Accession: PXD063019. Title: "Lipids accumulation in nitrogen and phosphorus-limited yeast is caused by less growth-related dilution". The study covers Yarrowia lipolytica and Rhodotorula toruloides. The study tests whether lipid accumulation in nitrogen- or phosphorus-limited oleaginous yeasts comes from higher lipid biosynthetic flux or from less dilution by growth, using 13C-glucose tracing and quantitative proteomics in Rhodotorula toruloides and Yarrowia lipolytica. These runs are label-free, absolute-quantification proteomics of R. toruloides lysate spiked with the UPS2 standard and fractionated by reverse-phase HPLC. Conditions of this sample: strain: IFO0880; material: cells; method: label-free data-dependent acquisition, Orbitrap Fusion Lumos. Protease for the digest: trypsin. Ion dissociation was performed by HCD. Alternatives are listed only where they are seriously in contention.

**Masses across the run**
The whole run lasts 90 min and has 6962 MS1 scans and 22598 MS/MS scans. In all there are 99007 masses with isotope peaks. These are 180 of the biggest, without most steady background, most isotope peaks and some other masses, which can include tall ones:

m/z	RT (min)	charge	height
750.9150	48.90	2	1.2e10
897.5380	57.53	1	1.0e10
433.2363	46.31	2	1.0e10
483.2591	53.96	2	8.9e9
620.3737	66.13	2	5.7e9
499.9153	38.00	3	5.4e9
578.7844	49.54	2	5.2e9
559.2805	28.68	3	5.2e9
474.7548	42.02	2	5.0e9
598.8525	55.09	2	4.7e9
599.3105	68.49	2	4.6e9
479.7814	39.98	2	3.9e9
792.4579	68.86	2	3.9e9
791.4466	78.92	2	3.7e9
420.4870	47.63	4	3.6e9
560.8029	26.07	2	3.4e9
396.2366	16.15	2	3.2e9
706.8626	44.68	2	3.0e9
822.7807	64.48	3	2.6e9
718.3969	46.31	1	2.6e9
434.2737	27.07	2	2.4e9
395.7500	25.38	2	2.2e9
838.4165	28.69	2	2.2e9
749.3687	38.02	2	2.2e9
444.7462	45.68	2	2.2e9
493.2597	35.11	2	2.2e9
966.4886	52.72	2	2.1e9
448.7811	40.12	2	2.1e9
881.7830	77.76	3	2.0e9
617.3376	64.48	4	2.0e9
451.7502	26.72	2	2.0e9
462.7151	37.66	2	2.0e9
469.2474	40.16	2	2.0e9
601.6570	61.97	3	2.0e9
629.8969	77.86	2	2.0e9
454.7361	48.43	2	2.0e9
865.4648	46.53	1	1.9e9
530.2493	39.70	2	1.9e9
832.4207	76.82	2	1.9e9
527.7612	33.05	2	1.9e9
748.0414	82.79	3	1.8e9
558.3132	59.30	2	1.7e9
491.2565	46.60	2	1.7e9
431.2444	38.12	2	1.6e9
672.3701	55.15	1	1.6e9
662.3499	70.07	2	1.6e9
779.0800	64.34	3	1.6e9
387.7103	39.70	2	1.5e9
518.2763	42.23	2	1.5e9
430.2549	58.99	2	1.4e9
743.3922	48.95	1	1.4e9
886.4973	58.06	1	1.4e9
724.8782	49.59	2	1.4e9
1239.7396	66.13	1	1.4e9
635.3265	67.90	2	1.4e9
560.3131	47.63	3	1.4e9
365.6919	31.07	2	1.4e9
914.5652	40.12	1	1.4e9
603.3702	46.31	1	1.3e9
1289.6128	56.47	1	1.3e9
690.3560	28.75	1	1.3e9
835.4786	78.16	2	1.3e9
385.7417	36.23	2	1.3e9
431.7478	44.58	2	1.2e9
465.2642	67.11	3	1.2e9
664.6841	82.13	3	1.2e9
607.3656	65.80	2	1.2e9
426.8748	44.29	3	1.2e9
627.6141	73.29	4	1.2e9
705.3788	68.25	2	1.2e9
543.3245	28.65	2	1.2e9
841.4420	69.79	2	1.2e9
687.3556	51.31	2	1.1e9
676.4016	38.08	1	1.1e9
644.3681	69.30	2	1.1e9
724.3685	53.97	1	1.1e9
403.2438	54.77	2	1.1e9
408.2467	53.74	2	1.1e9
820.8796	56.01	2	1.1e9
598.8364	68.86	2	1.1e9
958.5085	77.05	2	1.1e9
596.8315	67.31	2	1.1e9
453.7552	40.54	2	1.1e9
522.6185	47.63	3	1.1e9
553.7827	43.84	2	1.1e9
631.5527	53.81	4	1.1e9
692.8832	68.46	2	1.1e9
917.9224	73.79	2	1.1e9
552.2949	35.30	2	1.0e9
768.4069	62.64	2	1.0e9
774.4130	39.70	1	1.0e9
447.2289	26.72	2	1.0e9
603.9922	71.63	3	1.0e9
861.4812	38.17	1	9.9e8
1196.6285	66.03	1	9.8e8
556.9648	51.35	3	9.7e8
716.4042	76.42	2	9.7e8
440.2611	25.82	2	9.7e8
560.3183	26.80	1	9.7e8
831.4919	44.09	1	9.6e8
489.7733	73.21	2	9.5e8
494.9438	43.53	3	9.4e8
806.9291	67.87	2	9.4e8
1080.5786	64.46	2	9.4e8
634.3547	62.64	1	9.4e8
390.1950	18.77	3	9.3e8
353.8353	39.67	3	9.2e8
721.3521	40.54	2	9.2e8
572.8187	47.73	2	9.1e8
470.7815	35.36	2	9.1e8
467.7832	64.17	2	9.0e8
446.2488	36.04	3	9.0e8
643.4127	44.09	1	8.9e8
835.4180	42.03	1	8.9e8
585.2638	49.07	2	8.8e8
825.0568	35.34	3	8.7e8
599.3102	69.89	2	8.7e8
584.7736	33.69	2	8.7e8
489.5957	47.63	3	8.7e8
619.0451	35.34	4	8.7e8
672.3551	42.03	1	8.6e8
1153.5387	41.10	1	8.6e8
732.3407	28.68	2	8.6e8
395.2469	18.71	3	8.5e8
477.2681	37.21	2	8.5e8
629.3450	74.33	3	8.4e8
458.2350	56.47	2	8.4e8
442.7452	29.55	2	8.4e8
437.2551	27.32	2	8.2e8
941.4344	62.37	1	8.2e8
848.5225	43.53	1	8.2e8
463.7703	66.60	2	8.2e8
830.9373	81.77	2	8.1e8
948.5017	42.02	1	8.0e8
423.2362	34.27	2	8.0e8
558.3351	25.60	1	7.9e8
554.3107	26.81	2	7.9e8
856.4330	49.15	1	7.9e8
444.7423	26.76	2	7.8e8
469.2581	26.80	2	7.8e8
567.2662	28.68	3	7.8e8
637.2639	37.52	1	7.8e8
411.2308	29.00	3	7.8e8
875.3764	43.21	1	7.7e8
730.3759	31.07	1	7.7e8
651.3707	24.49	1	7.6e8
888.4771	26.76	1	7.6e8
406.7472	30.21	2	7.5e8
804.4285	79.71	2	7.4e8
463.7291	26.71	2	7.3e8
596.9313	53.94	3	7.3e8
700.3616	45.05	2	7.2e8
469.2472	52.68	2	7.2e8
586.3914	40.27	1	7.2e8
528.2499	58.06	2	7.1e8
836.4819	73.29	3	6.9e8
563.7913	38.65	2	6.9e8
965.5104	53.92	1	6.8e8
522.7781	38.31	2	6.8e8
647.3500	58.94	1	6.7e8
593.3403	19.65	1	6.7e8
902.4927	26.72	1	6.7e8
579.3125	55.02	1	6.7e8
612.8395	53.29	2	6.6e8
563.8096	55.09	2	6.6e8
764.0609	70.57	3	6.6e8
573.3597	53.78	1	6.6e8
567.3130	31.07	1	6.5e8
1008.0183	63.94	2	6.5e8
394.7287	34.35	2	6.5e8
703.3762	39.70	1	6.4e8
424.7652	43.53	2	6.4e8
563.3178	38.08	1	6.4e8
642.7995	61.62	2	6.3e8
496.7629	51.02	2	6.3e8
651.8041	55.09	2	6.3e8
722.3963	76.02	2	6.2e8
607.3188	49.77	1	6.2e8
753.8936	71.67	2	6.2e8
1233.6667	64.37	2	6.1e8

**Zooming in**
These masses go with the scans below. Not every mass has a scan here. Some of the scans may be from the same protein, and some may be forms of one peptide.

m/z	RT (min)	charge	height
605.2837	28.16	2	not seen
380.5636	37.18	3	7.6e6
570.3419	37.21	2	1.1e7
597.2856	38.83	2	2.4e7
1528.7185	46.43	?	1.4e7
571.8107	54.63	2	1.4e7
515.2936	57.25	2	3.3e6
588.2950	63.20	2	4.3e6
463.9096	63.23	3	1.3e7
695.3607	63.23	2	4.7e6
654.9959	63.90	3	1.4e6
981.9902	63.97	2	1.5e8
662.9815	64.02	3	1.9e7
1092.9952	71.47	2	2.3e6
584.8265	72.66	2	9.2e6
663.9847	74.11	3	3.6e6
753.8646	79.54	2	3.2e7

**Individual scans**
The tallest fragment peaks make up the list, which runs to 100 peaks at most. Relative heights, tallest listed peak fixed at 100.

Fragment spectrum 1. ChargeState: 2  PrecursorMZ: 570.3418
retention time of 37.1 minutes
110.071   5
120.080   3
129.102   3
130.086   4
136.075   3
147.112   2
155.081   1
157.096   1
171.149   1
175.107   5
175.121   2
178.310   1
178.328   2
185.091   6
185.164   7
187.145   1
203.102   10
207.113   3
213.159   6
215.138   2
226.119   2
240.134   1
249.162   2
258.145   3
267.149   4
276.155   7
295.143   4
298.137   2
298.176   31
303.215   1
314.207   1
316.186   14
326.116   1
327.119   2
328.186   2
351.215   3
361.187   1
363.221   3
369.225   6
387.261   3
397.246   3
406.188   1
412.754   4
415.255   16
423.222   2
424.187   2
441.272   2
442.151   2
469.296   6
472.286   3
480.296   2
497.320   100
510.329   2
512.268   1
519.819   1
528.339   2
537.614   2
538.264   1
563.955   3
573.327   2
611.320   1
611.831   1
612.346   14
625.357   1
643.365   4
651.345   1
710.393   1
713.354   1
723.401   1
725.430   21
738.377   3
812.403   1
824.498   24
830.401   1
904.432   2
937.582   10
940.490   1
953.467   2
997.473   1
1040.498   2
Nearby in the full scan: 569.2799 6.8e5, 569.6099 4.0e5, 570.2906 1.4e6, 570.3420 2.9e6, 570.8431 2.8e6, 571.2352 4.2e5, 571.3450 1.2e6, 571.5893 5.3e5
Candidate: TTIVIDPPRK
Assignment confidence: secure
Source protein: Large ribosomal subunit protein eL42 (FGENESH: predicted gene_12.275, A0A0K3CKR0)
Interpreted peaks: y1 147.112 | y2 303.215 | y4 497.320 | y5 612.346 | y6 725.430 | y6++ 363.221 | y7 824.498 | y7++ 412.754 | y8 937.582 | y8++ 469.296 | y9++ 519.819 | b2 203.102 | b3 316.186 | b4 415.255 | b5 528.339 | b6 643.365 | y1-H2O 129.102 | y1-NH3 130.086 | y4-NH3 480.296 | b2-H2O 185.091 | b3-H2O 298.176 | b4-H2O 397.246 | b5-H2O 510.329 | b6-H2O 625.357 | a2 175.107 | a4 387.261 | int(IV-CO) 185.164 | int(TI-CO) 187.145 | int(IV) 213.159 | int(TI) 215.138 | int(TIV) 314.207 | int(VID) 328.186 | int(PPR) 351.215 | int(IDPP) 423.222 | int(IVID) 441.272

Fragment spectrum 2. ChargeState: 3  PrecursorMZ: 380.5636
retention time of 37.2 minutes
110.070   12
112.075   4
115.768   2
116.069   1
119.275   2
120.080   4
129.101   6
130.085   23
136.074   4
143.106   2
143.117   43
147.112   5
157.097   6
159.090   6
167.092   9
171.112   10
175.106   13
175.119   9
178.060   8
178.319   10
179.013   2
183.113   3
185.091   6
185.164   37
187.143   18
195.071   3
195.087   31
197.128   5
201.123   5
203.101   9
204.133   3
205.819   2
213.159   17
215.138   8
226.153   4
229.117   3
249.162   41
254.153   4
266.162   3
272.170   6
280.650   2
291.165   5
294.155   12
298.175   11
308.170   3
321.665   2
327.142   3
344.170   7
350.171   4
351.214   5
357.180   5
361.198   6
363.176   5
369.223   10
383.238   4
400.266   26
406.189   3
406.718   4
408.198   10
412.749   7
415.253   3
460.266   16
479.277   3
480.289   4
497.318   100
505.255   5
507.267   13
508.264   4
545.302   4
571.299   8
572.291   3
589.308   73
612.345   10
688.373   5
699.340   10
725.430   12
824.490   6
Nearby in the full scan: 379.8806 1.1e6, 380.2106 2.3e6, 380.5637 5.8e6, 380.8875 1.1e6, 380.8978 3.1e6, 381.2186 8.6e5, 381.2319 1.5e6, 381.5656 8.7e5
The same neutral mass as scan 1, in a different charge state and at about the same time. The peaks in common include that scan's b2, b4, y1, y4, y5, y6, y7 and y7++.
Candidate: TTIVIDPPRK
Assignment confidence: secure
Source protein: Large ribosomal subunit protein eL42 (FGENESH: predicted gene_12.275, A0A0K3CKR0)
Interpreted peaks: y1 147.112 | y3 400.266 | y4 497.318 | y4++ 249.162 | y5 612.345 | y6 725.430 | y7 824.490 | y7++ 412.749 | b2 203.101 | b4 415.253 | y1-H2O 129.101 | y1-NH3 130.085 | y3-NH3 383.238 | y4-NH3 480.289 | b2-H2O 185.091 | b3-H2O 298.175 | a2 175.106 | int(PPR) 351.214
Probable co-eluting peptide: GHVNVVVIGHVDSGK (4+, m/z 379.96): b2 195.087 | y2 204.133 | y3 291.165 | b3 294.155 | y4 406.189 | b4 408.198 | b5 507.267 | y7 699.340

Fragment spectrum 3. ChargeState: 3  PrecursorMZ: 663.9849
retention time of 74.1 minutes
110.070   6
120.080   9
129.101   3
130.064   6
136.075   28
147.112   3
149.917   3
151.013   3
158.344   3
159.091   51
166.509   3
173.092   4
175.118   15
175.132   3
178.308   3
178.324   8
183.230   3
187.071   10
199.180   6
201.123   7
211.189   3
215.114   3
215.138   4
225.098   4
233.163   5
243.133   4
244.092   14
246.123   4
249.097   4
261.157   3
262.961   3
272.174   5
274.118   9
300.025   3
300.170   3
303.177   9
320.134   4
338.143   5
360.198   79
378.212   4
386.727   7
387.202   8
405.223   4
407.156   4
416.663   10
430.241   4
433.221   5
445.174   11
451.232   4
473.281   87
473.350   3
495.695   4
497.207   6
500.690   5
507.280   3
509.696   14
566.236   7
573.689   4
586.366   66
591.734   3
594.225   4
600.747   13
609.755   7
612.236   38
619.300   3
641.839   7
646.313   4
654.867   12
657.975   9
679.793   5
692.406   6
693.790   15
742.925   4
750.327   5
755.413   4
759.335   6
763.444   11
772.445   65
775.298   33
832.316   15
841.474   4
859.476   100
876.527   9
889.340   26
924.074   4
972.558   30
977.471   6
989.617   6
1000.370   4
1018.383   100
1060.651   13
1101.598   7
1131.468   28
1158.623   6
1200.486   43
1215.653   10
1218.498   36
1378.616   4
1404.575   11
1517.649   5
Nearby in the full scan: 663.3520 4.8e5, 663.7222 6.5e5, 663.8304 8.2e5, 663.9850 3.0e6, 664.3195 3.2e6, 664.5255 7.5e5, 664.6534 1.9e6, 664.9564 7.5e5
Candidate: HSGSQDYGGELSWLIGQR
Assignment confidence: secure
Source protein: RHTO0S02e10176g1_1 (RHTO0S_02e10176g, A0A061AIU8)
Interpreted peaks: y1 175.118 | y2 303.177 | y3 360.198 | y4 473.281 | y5 586.366 | y6 772.445 | y6++ 386.727 | y7 859.476 | y7++ 430.241 | y8 972.558 | y9 1101.598 | y10 1158.623 | y11 1215.653 | b2 225.098 | b5 497.207 | b6 612.236 | b7 775.298 | b8 832.316 | b8++ 416.663 | b9 889.340 | b9++ 445.174 | b10 1018.383 | b10++ 509.696 | b11 1131.468 | b11++ 566.236 | b12 1218.498 | b12++ 609.755 | b13 1404.575 | b14 1517.649 | b14++ 759.335 | y6-NH3 755.413 | y6-NH3++ 378.212 | b6-H2O 594.225 | b10-H2O 1000.370 | b10-H2O++ 500.690 | b12-H2O 1200.486 | b12-H2O++ 600.747 | b13-H2O++ 693.790 | b14-H2O++ 750.327 | precursor-H2O+++ 657.975 | int(GE) 187.071 | int(LS) 201.123 | int(EL-CO) 215.138 | int(EL) 243.133 | int(QD) 244.092 | int(SW-CO) 246.123 | int(WL-CO) 272.174 | int(SW) 274.118 | int(WL) 300.170 | int(LSW) 387.202 | int(QDY) 407.156 | imm. H 110.070 | imm. Y 136.075 | imm. W 159.091

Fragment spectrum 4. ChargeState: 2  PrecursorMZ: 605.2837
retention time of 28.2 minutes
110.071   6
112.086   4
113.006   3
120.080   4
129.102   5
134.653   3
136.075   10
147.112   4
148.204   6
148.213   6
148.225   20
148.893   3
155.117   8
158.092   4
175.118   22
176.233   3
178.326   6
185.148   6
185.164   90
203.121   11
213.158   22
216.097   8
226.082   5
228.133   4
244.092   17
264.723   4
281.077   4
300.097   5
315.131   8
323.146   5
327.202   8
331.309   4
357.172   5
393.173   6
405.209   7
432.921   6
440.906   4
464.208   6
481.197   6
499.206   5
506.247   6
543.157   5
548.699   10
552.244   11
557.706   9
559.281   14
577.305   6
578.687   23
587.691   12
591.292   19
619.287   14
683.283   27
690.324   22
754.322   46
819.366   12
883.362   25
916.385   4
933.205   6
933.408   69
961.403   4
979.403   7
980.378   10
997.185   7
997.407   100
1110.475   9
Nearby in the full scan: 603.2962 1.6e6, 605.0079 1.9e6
Candidate: VINEAMM(+15.99)TER
Assignment confidence: probable
Source protein: Large ribosomal subunit protein eL42 (FGENESH: predicted gene_12.275, A0A0K3CKR0)
Interpreted peaks: y1 175.118 | y3 405.209 | y4 552.244 | y5 683.283 | y6 754.322 | y7 883.362 | y8 997.407 | y8++ 499.206 | b2 213.158 | b3 327.202 | y1-NH3 158.092 | y5-CH4SO 619.287 | y6-CH4SO 690.324 | y7-CH4SO 819.366 | y8-CH4SO 933.408 | y8-H2O 979.403 | y8-NH3 980.378 | a2 185.164 | int(NE-CO) 216.097 | int(NE-H2O) 226.082 | int(IN) 228.133 | int(NE) 244.092 | int(NEA) 315.131 | imm. R-NH3 112.086

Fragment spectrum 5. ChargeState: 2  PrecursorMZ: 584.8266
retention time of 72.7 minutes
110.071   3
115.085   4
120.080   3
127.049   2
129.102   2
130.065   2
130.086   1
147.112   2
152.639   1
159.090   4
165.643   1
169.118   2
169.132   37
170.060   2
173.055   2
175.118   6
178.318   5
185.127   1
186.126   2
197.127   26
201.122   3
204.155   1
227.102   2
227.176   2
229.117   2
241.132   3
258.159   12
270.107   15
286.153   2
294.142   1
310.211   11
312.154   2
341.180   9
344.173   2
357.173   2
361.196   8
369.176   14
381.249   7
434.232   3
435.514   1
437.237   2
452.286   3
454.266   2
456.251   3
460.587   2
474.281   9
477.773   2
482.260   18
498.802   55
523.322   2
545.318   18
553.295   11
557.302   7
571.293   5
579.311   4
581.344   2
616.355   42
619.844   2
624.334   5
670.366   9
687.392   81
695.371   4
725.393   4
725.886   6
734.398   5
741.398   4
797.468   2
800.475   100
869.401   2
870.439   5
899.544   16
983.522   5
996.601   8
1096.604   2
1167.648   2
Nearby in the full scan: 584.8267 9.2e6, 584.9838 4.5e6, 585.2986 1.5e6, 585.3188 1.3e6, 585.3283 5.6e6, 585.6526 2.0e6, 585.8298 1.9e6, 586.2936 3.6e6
Candidate: GDPVLAAAIWR
Assignment confidence: secure
Source protein: Ubiquinol-cytochrome c chaperone domain-containing protein (AAT19DRAFT_12140, A0A2T0AFE4)
Interpreted peaks: y1 175.118 | y2 361.196 | y3 474.281 | y4 545.318 | y5 616.355 | y6 687.392 | y7 800.475 | y8 899.544 | y9 996.601 | y9++ 498.802 | b2 173.055 | b3 270.107 | b4 369.176 | b5 482.260 | b6 553.295 | b7 624.334 | b8 695.371 | y2-NH3 344.173 | y6-NH3 670.366 | a4 341.180 | a5 454.266 | int(PV-CO) 169.132 | int(LA) 185.127 | int(PV) 197.127 | int(PVL) 310.211 | int(DPV) 312.154 | int(PVLA) 381.249 | int(PVLAA) 452.286 | int(PVLAAA) 523.322 | imm. W 159.090

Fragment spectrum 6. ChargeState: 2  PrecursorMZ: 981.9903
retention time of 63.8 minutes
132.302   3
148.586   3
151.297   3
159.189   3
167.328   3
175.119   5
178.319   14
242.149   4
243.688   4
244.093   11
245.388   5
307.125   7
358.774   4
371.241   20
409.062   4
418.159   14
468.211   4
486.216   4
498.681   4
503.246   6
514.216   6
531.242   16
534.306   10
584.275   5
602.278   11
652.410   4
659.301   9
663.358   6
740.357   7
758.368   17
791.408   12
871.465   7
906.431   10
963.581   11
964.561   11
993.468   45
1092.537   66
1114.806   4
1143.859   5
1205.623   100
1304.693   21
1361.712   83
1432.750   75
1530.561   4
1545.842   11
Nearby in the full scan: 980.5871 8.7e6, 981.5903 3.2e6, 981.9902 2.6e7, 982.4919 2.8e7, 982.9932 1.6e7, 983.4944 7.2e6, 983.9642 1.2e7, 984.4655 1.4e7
Candidate: SSDQLAGVIVSDQEYPVR
Assignment confidence: secure
Source protein: Synaptobrevin homolog YKT6 (Rt10032_c07g3164, A0A511KFJ4)
Interpreted peaks: y1 175.119 | y3 371.241 | y4 534.306 | y5 663.358 | y6 791.408 | y7 906.431 | y8 993.468 | y9 1092.537 | y10 1205.623 | y11 1304.693 | y12 1361.712 | y13 1432.750 | y14 1545.842 | b4 418.159 | b5 531.242 | b6 602.278 | b7 659.301 | b8 758.368 | b9 871.465 | b5-NH3 514.216 | b6-H2O 584.275 | b8-H2O 740.357 | a5 503.246 | int(QL) 242.149 | int(DQ) 244.093

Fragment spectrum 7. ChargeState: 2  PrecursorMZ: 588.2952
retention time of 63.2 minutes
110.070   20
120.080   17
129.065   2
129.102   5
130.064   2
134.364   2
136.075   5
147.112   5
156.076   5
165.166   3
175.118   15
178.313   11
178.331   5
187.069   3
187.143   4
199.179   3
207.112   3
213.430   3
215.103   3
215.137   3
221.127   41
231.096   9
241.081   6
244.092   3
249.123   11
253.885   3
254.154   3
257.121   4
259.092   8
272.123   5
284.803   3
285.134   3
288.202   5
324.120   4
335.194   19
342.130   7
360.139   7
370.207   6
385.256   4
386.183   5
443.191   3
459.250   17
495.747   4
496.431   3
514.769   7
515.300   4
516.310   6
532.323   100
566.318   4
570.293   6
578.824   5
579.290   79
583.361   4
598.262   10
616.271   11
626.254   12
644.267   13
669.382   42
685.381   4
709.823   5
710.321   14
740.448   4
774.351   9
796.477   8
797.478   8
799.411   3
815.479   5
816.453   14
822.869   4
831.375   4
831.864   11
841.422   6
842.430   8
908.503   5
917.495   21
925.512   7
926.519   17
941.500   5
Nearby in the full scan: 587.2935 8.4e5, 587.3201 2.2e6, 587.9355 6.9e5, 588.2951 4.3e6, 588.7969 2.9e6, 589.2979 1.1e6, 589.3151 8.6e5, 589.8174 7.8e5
Candidate: EETFHPFLR
Assignment confidence: secure
Source protein: Protein BFR2 (FGENESH: predicted gene_1.777, A0A0K3CCM1)
Interpreted peaks: y1 175.118 | y2 288.202 | y4 532.323 | y5 669.382 | y5++ 335.194 | y6 816.453 | y7 917.495 | y7++ 459.250 | b2 259.092 | b3 360.139 | b5 644.267 | y4-NH3 515.300 | y8-H2O++ 514.769 | b2-H2O 241.081 | b3-H2O 342.130 | b5-H2O 626.254 | a2 231.096 | a5 616.271 | precursor-H2O++ 579.290 | int(TF-CO) 221.127 | int(TF) 249.123 | int(FH) 285.134 | int(TFH) 386.183 | imm. H 110.070 | imm. F 120.080

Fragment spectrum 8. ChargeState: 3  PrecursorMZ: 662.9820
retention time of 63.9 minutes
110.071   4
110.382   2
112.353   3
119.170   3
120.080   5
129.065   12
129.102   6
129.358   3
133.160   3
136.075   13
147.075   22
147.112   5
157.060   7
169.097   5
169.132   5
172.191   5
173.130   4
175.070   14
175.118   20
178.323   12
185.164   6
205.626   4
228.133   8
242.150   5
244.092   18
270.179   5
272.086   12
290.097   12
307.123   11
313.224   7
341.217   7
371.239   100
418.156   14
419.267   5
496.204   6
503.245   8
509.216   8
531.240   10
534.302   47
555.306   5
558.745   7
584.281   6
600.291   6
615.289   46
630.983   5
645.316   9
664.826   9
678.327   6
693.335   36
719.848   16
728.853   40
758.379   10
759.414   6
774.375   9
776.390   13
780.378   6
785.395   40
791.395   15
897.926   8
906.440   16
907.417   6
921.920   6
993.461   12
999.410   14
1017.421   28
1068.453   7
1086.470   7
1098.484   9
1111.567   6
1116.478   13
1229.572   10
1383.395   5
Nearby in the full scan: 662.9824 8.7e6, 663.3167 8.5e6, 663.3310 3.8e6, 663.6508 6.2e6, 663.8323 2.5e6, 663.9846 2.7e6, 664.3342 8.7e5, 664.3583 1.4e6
Relative to scan 6, the neutral mass is about 23.96 Da heavier. The peaks in common include that scan's b4, b5, y1, y3, y4 and y6. Moved by the same mass: that scan's y8 to 1017.421, y9 to 1116.478, y10 to 1229.572.
Candidate: SSDQLAGVIVSDQEYPVR plus an aluminium ion in place of three protons (+23.958 Da), site not determined
Assignment confidence: probable
Source protein: Synaptobrevin homolog YKT6 (Rt10032_c07g3164, A0A511KFJ4)
Interpreted peaks: y1 175.118 | y3 371.239 | y4 534.302 | y6 791.395 | y8 1017.421 | y8++ 509.216 | y9 1116.478 | y9++ 558.745 | y10 1229.572 | y10++ 615.289 | y11++ 664.826 | y12++ 693.335 | y13++ 728.853 | y14++ 785.395 | b2 175.070 | b3 290.097 | b4 418.156 | b5 531.240 | y6-NH3 774.375 | y8-H2O 999.410 | y9-H2O 1098.484 | y13-H2O++ 719.848 | y14-H2O++ 776.390 | y16-H2O++ 897.926 | b2-H2O 157.060 | b3-H2O 272.086 | a2 147.075 | a5 503.245 | int(AG) 129.065 | int(AGV) 228.133 | int(QL) 242.150 | int(DQ) 244.092 | int(GVI) 270.179 | int(LAGV) 341.217 | imm. Y 136.075

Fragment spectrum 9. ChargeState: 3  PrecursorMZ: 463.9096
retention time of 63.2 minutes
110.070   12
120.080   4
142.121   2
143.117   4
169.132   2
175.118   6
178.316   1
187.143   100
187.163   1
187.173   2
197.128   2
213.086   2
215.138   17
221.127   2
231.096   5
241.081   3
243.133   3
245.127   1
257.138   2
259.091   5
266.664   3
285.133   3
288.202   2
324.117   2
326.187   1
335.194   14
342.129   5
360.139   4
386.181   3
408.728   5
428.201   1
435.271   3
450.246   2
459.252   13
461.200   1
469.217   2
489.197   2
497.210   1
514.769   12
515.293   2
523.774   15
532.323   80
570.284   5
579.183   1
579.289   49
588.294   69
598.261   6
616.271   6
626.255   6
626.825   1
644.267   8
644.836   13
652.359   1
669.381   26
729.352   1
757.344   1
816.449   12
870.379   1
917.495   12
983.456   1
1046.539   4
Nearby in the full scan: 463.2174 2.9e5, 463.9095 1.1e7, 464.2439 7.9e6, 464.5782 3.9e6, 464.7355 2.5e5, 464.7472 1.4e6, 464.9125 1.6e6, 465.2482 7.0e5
Relative to scan 7, the neutral mass is about 214.13 Da heavier. The peaks in common include scan 7's y1, y2, y4, y5, y5++, y6, y7 and y7++.
Candidate: TLEETFHPFLR
Assignment confidence: secure
Source protein: Protein BFR2 (FGENESH: predicted gene_1.777, A0A0K3CCM1)
Interpreted peaks: y1 175.118 | y2 288.202 | y3 435.271 | y4 532.323 | y4++ 266.664 | y5 669.381 | y5++ 335.194 | y6 816.449 | y6++ 408.728 | y7 917.495 | y7++ 459.252 | y8 1046.539 | y8++ 523.774 | y9++ 588.294 | y10++ 644.836 | b2 215.138 | y4-NH3 515.293 | y5-NH3 652.359 | y7-H2O++ 450.246 | y8-H2O++ 514.769 | y9-H2O++ 579.289 | b2-H2O 197.128 | a2 187.143 | int(ET-H2O) 213.086 | int(ET) 231.096 | int(EE-H2O) 241.081 | int(LE) 243.133 | int(PF) 245.127 | int(FH-CO) 257.138 | int(EE) 259.091 | int(FH) 285.133 | int(EET-H2O) 342.129 | int(EET) 360.139 | int(TFH) 386.181 | imm. H 110.070 | imm. F 120.080

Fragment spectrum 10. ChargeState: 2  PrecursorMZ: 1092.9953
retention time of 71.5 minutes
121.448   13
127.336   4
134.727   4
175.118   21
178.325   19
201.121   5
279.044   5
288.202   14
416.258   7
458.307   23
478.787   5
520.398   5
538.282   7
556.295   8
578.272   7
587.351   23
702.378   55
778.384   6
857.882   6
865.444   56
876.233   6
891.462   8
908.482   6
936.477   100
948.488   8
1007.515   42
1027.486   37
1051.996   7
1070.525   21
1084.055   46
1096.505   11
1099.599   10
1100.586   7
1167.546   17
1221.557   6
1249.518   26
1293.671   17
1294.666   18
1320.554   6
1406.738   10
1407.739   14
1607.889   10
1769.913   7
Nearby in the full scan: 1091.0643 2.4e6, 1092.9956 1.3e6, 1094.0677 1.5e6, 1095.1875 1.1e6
Candidate: DLLEQYHGAC(+47.98)AAYDEGLIR
Assignment confidence: probable
Source protein: Ubiquinol-cytochrome c chaperone domain-containing protein (AAT19DRAFT_12140, A0A2T0AFE4)
Interpreted peaks: y1 175.118 | y2 288.202 | y4 458.307 | y5 587.351 | y6 702.378 | y7 865.444 | y8 936.477 | y9 1007.515 | y15++ 857.882 | b9 1027.486 | b11 1249.518 | b12 1320.554 | a2 201.121

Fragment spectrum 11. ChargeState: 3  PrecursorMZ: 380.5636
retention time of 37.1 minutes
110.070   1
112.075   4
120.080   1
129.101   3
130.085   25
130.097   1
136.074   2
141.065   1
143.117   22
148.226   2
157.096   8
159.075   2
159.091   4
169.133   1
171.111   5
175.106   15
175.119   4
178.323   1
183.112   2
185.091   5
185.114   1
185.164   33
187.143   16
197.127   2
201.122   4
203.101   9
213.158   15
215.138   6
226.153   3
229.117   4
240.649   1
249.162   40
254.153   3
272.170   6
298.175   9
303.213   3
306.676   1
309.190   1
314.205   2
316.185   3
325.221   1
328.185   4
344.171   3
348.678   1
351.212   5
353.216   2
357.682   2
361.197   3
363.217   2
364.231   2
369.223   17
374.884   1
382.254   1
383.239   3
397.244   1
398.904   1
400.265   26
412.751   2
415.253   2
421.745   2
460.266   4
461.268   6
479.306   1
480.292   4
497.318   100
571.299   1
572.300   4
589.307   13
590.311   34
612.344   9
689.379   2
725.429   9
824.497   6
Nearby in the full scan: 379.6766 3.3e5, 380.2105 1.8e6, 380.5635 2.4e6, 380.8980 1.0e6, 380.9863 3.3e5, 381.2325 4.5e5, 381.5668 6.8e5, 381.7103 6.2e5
Same precursor as scan 2 and at about the same time. The peaks in common include scan 2's b4, y3, y4, y4++, y5, y6, y7 and y7++.
Candidate: TTIVIDPPRK
Assignment confidence: secure
Source protein: Large ribosomal subunit protein eL42 (FGENESH: predicted gene_12.275, A0A0K3CKR0)
Interpreted peaks: y2 303.213 | y3 400.265 | y4 497.318 | y4++ 249.162 | y5 612.344 | y5++ 306.676 | y6 725.429 | y6++ 363.217 | y7 824.497 | y7++ 412.751 | b2 203.101 | b3 316.185 | b4 415.253 | y1-H2O 129.101 | y1-NH3 130.085 | y3-H2O 382.254 | y3-NH3 383.239 | y4-H2O 479.306 | y4-NH3 480.292 | y4-NH3++ 240.649 | b2-H2O 185.091 | b3-H2O 298.175 | b4-H2O 397.244 | a2 175.106 | precursor-NH3+++ 374.884 | int(IV-CO) 185.164 | int(TI-CO) 187.143 | int(TI-H2O) 197.127 | int(ID-CO) 201.122 | int(IV) 213.158 | int(TI) 215.138 | int(ID) 229.117 | int(TIV) 314.205 | int(VID) 328.185 | int(PPR) 351.212

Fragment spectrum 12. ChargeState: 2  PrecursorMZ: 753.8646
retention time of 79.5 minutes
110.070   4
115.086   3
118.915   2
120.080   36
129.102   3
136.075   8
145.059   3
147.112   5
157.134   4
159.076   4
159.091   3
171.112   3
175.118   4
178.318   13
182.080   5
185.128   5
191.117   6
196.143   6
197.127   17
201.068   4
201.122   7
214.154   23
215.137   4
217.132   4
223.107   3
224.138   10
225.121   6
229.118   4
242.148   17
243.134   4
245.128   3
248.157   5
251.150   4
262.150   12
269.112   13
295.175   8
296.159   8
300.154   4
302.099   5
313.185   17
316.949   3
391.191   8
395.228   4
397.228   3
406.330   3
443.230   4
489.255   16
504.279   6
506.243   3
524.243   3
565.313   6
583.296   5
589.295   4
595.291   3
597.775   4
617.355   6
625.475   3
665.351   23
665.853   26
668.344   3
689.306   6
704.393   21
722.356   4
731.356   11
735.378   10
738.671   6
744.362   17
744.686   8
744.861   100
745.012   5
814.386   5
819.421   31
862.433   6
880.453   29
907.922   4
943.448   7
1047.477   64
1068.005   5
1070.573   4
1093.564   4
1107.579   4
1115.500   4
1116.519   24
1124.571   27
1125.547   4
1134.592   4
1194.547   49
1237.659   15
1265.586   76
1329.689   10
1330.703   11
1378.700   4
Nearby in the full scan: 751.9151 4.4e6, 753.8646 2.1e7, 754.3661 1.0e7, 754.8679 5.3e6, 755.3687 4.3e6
Candidate: QLAFC(+125.05)DSLLESR
Assignment confidence: favoured
Other possibilities: QLAFC(+125.05)DSLIESR (outside chance)
Leucine and isoleucine cannot be told apart here.
Source protein: Protein BFR2 (FGENESH: predicted gene_1.777, A0A0K3CCM1)
Interpreted peaks, taking the likeliest candidate: y1 175.118 | y2 262.150 | y3 391.191 | y4 504.279 | y5 617.355 | y6 704.393 | y7 819.421 | y8 1047.477 | y8++ 524.243 | y9 1194.547 | y9++ 597.775 | y10 1265.586 | b2 242.148 | b3 313.185 | b9 1116.519 | y2-NH3 245.128 | b2-H2O 224.138 | b2-NH3 225.121 | b3-H2O 295.175 | b3-NH3 296.159 | b4-NH3 443.230 | a2 214.154 | precursor-H2O++ 744.861 | int(LA-CO) 157.134 | int(LA) 185.128 | int(SL) 201.122 | int(LE-CO) 215.137 | int(LE) 243.134 | imm. F 120.080

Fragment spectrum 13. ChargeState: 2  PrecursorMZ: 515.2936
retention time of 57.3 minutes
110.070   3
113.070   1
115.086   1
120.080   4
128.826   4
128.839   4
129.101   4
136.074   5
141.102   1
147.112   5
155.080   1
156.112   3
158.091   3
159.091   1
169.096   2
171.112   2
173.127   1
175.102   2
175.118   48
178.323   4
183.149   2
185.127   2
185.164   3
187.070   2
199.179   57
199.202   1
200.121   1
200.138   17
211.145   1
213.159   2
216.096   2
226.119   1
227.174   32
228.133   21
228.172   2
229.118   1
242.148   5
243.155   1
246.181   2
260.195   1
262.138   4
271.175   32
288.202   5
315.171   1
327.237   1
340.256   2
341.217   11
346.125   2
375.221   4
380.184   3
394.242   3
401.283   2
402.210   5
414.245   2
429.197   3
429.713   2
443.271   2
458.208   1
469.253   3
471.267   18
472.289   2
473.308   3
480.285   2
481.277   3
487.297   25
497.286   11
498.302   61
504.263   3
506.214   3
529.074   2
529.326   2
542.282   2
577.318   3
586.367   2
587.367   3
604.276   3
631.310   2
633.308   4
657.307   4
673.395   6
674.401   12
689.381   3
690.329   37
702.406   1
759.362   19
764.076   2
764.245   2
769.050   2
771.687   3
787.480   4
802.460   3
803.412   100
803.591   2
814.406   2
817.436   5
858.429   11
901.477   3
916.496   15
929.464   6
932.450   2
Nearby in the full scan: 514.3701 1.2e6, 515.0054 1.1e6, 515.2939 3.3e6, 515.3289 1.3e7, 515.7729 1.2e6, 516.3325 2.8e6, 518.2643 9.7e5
Candidate: LLLGEELDK
Assignment confidence: secure
Source protein: BY PROTMAP: gi|472587048|gb|EMS24547.1| Ysc84 actin-binding domain protein [Rhodosporidium toruloides NP11] gi|647394767|emb|CDR36001.1| RHTO0S01e12002g1_1 [Rhodosporidium toruloides] (FGENESH: predicted gene_2.368, A0A0K3C8Z4)
Interpreted peaks: y1 147.112 | y2 262.138 | y3 375.221 | y4 504.263 | y5 633.308 | y6 690.329 | y7 803.412 | y7++ 402.210 | y8 916.496 | b2 227.174 | b3 340.256 | y1-H2O 129.101 | a2 199.179 | int(LGEE) 429.197

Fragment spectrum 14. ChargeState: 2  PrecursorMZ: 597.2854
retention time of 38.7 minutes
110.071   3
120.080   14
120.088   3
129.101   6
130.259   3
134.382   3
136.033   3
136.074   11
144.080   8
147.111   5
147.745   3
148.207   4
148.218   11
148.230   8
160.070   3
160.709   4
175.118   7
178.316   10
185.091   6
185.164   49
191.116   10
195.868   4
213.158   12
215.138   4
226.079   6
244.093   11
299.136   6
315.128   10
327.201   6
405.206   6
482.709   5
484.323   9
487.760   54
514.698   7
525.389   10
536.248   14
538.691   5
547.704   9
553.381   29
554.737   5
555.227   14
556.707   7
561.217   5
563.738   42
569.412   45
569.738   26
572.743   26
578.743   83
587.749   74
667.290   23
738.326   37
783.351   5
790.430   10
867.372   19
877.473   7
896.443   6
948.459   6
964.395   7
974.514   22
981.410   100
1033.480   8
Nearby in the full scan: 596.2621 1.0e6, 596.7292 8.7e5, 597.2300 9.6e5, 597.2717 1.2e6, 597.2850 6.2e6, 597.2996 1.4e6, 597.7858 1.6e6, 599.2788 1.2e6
Against scan 4, the neutral mass is about 16.00 Da lighter. Shared peaks include that scan's b2, b3, y1 and y3. Moved by the same mass: scan 4's y4 to 536.248, y5 to 667.290, y6 to 738.326, y7 to 867.372, y8 to 981.410.
Candidate: VINEAMMTER
Assignment confidence: secure
Source protein: Large ribosomal subunit protein eL42 (FGENESH: predicted gene_12.275, A0A0K3CKR0)
Interpreted peaks: y1 175.118 | y3 405.206 | y4 536.248 | y5 667.290 | y6 738.326 | y7 867.372 | y8 981.410 | b2 213.158 | b3 327.201 | y8-NH3 964.395 | a2 185.164 | int(NEA) 315.128

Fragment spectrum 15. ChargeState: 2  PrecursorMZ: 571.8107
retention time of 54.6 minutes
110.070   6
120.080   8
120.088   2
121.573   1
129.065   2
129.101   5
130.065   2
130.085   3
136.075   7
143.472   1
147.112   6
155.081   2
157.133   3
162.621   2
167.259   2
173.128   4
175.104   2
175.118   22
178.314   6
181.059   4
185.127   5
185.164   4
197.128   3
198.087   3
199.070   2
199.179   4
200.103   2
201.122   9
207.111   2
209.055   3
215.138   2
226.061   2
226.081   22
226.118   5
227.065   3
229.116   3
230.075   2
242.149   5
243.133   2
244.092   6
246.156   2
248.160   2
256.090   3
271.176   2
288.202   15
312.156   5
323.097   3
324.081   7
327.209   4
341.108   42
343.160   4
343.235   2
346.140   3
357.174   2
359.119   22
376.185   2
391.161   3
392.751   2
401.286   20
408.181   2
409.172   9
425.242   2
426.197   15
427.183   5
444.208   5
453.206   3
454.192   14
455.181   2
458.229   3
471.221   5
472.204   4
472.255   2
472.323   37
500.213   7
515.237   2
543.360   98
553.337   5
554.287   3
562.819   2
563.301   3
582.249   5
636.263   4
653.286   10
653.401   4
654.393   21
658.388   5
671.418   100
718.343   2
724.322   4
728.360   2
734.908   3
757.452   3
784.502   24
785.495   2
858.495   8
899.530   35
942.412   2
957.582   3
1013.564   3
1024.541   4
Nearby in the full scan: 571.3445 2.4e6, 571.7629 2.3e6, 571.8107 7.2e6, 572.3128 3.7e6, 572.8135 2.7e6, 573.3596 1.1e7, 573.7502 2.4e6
Candidate: ENDLQAALIR
Assignment confidence: secure
Source protein: PH domain-containing protein (AAT19DRAFT_10204, A0A2T0A013)
Interpreted peaks: y1 175.118 | y2 288.202 | y3 401.286 | y4 472.323 | y5 543.360 | y6 671.418 | y7 784.502 | y7++ 392.751 | y8 899.530 | y9 1013.564 | b2 244.092 | b3 359.119 | b4 472.204 | y2-NH3 271.176 | y6-NH3 654.393 | b2-H2O 226.081 | b2-NH3 227.065 | b3-H2O 341.108 | b4-H2O 454.192 | b4-NH3 455.181 | b5-H2O 582.249 | b6-H2O 653.286 | b7-H2O 724.322 | a4 444.208 | precursor-NH3++ 563.301 | int(AL-CO) 157.133 | int(AL) 185.127 | int(QA) 200.103 | int(DL-CO) 201.122 | int(DL) 229.116 | int(ND) 230.075 | int(LQ) 242.149 | int(NDL) 343.160 | int(DLQ) 357.174 | int(NDLQ) 471.221

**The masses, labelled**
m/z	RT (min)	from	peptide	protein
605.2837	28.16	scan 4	VINEAMM(+15.99)TER	Large ribosomal subunit protein eL42 (A0A0K3CKR0)
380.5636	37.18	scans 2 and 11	TTIVIDPPRK	Large ribosomal subunit protein eL42 (A0A0K3CKR0)
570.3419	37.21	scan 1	TTIVIDPPRK	Large ribosomal subunit protein eL42 (A0A0K3CKR0)
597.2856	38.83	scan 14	VINEAMMTER	Large ribosomal subunit protein eL42 (A0A0K3CKR0)
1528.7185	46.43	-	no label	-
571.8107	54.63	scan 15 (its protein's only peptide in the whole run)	ENDLQAALIR	PH domain-containing protein (A0A2T0A013) (rests on one peptide)
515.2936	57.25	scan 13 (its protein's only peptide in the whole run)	LLLGEELDK	BY PROTMAP: gi|472587048|gb|EMS24547.1| Ysc84 actin-binding domain protein [Rhodosporidium toruloides NP11] gi|647394767|emb|CDR36001.1| RHTO0S01e12002g1_1 [Rhodosporidium toruloides] (A0A0K3C8Z4) (rests on one peptide)
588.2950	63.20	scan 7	EETFHPFLR	Protein BFR2 (A0A0K3CCM1)
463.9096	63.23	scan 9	TLEETFHPFLR	Protein BFR2 (A0A0K3CCM1)
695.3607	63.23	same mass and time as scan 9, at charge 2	TLEETFHPFLR	Protein BFR2 (A0A0K3CCM1)
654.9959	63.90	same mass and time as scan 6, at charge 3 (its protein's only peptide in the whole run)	SSDQLAGVIVSDQEYPVR	Synaptobrevin homolog YKT6 (A0A511KFJ4) (rests on one peptide)
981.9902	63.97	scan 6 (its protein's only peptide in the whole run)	SSDQLAGVIVSDQEYPVR	Synaptobrevin homolog YKT6 (A0A511KFJ4) (rests on one peptide)
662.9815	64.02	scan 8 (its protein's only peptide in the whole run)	SSDQLAGVIVSDQEYPVR, carrying an aluminium ion in place of three protons (+23.958 Da) at an undetermined site	Synaptobrevin homolog YKT6 (A0A511KFJ4) (rests on one peptide)
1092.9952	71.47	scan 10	DLLEQYHGAC(+47.98)AAYDEGLIR	Ubiquinol-cytochrome c chaperone domain-containing protein (A0A2T0AFE4)
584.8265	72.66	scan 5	GDPVLAAAIWR	Ubiquinol-cytochrome c chaperone domain-containing protein (A0A2T0AFE4)
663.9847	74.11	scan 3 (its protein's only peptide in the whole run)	HSGSQDYGGELSWLIGQR	RHTO0S02e10176g1_1 (A0A061AIU8) (rests on one peptide)
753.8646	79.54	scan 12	QLAFC(+125.05)DSLLESR (I or L uncertain)	Protein BFR2 (A0A0K3CCM1)

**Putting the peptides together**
- Scans 1, 2, 4, 11 and 14: 2 peptides of Large ribosomal subunit protein eL42 (FGENESH: predicted gene_12.275, A0A0K3CKR0). These scans cover residues 538-547 and 716-725 of its 798 residues.
- Scans 5 and 10: 2 peptides of Ubiquinol-cytochrome c chaperone domain-containing protein (AAT19DRAFT_12140, A0A2T0AFE4). These scans cover residues 201-230 of its 373 residues.
- Scans 7, 9 and 12: 3 peptides of Protein BFR2 (FGENESH: predicted gene_1.777, A0A0K3CCM1). These scans cover residues 188-199 and 289-299 of its 519 residues.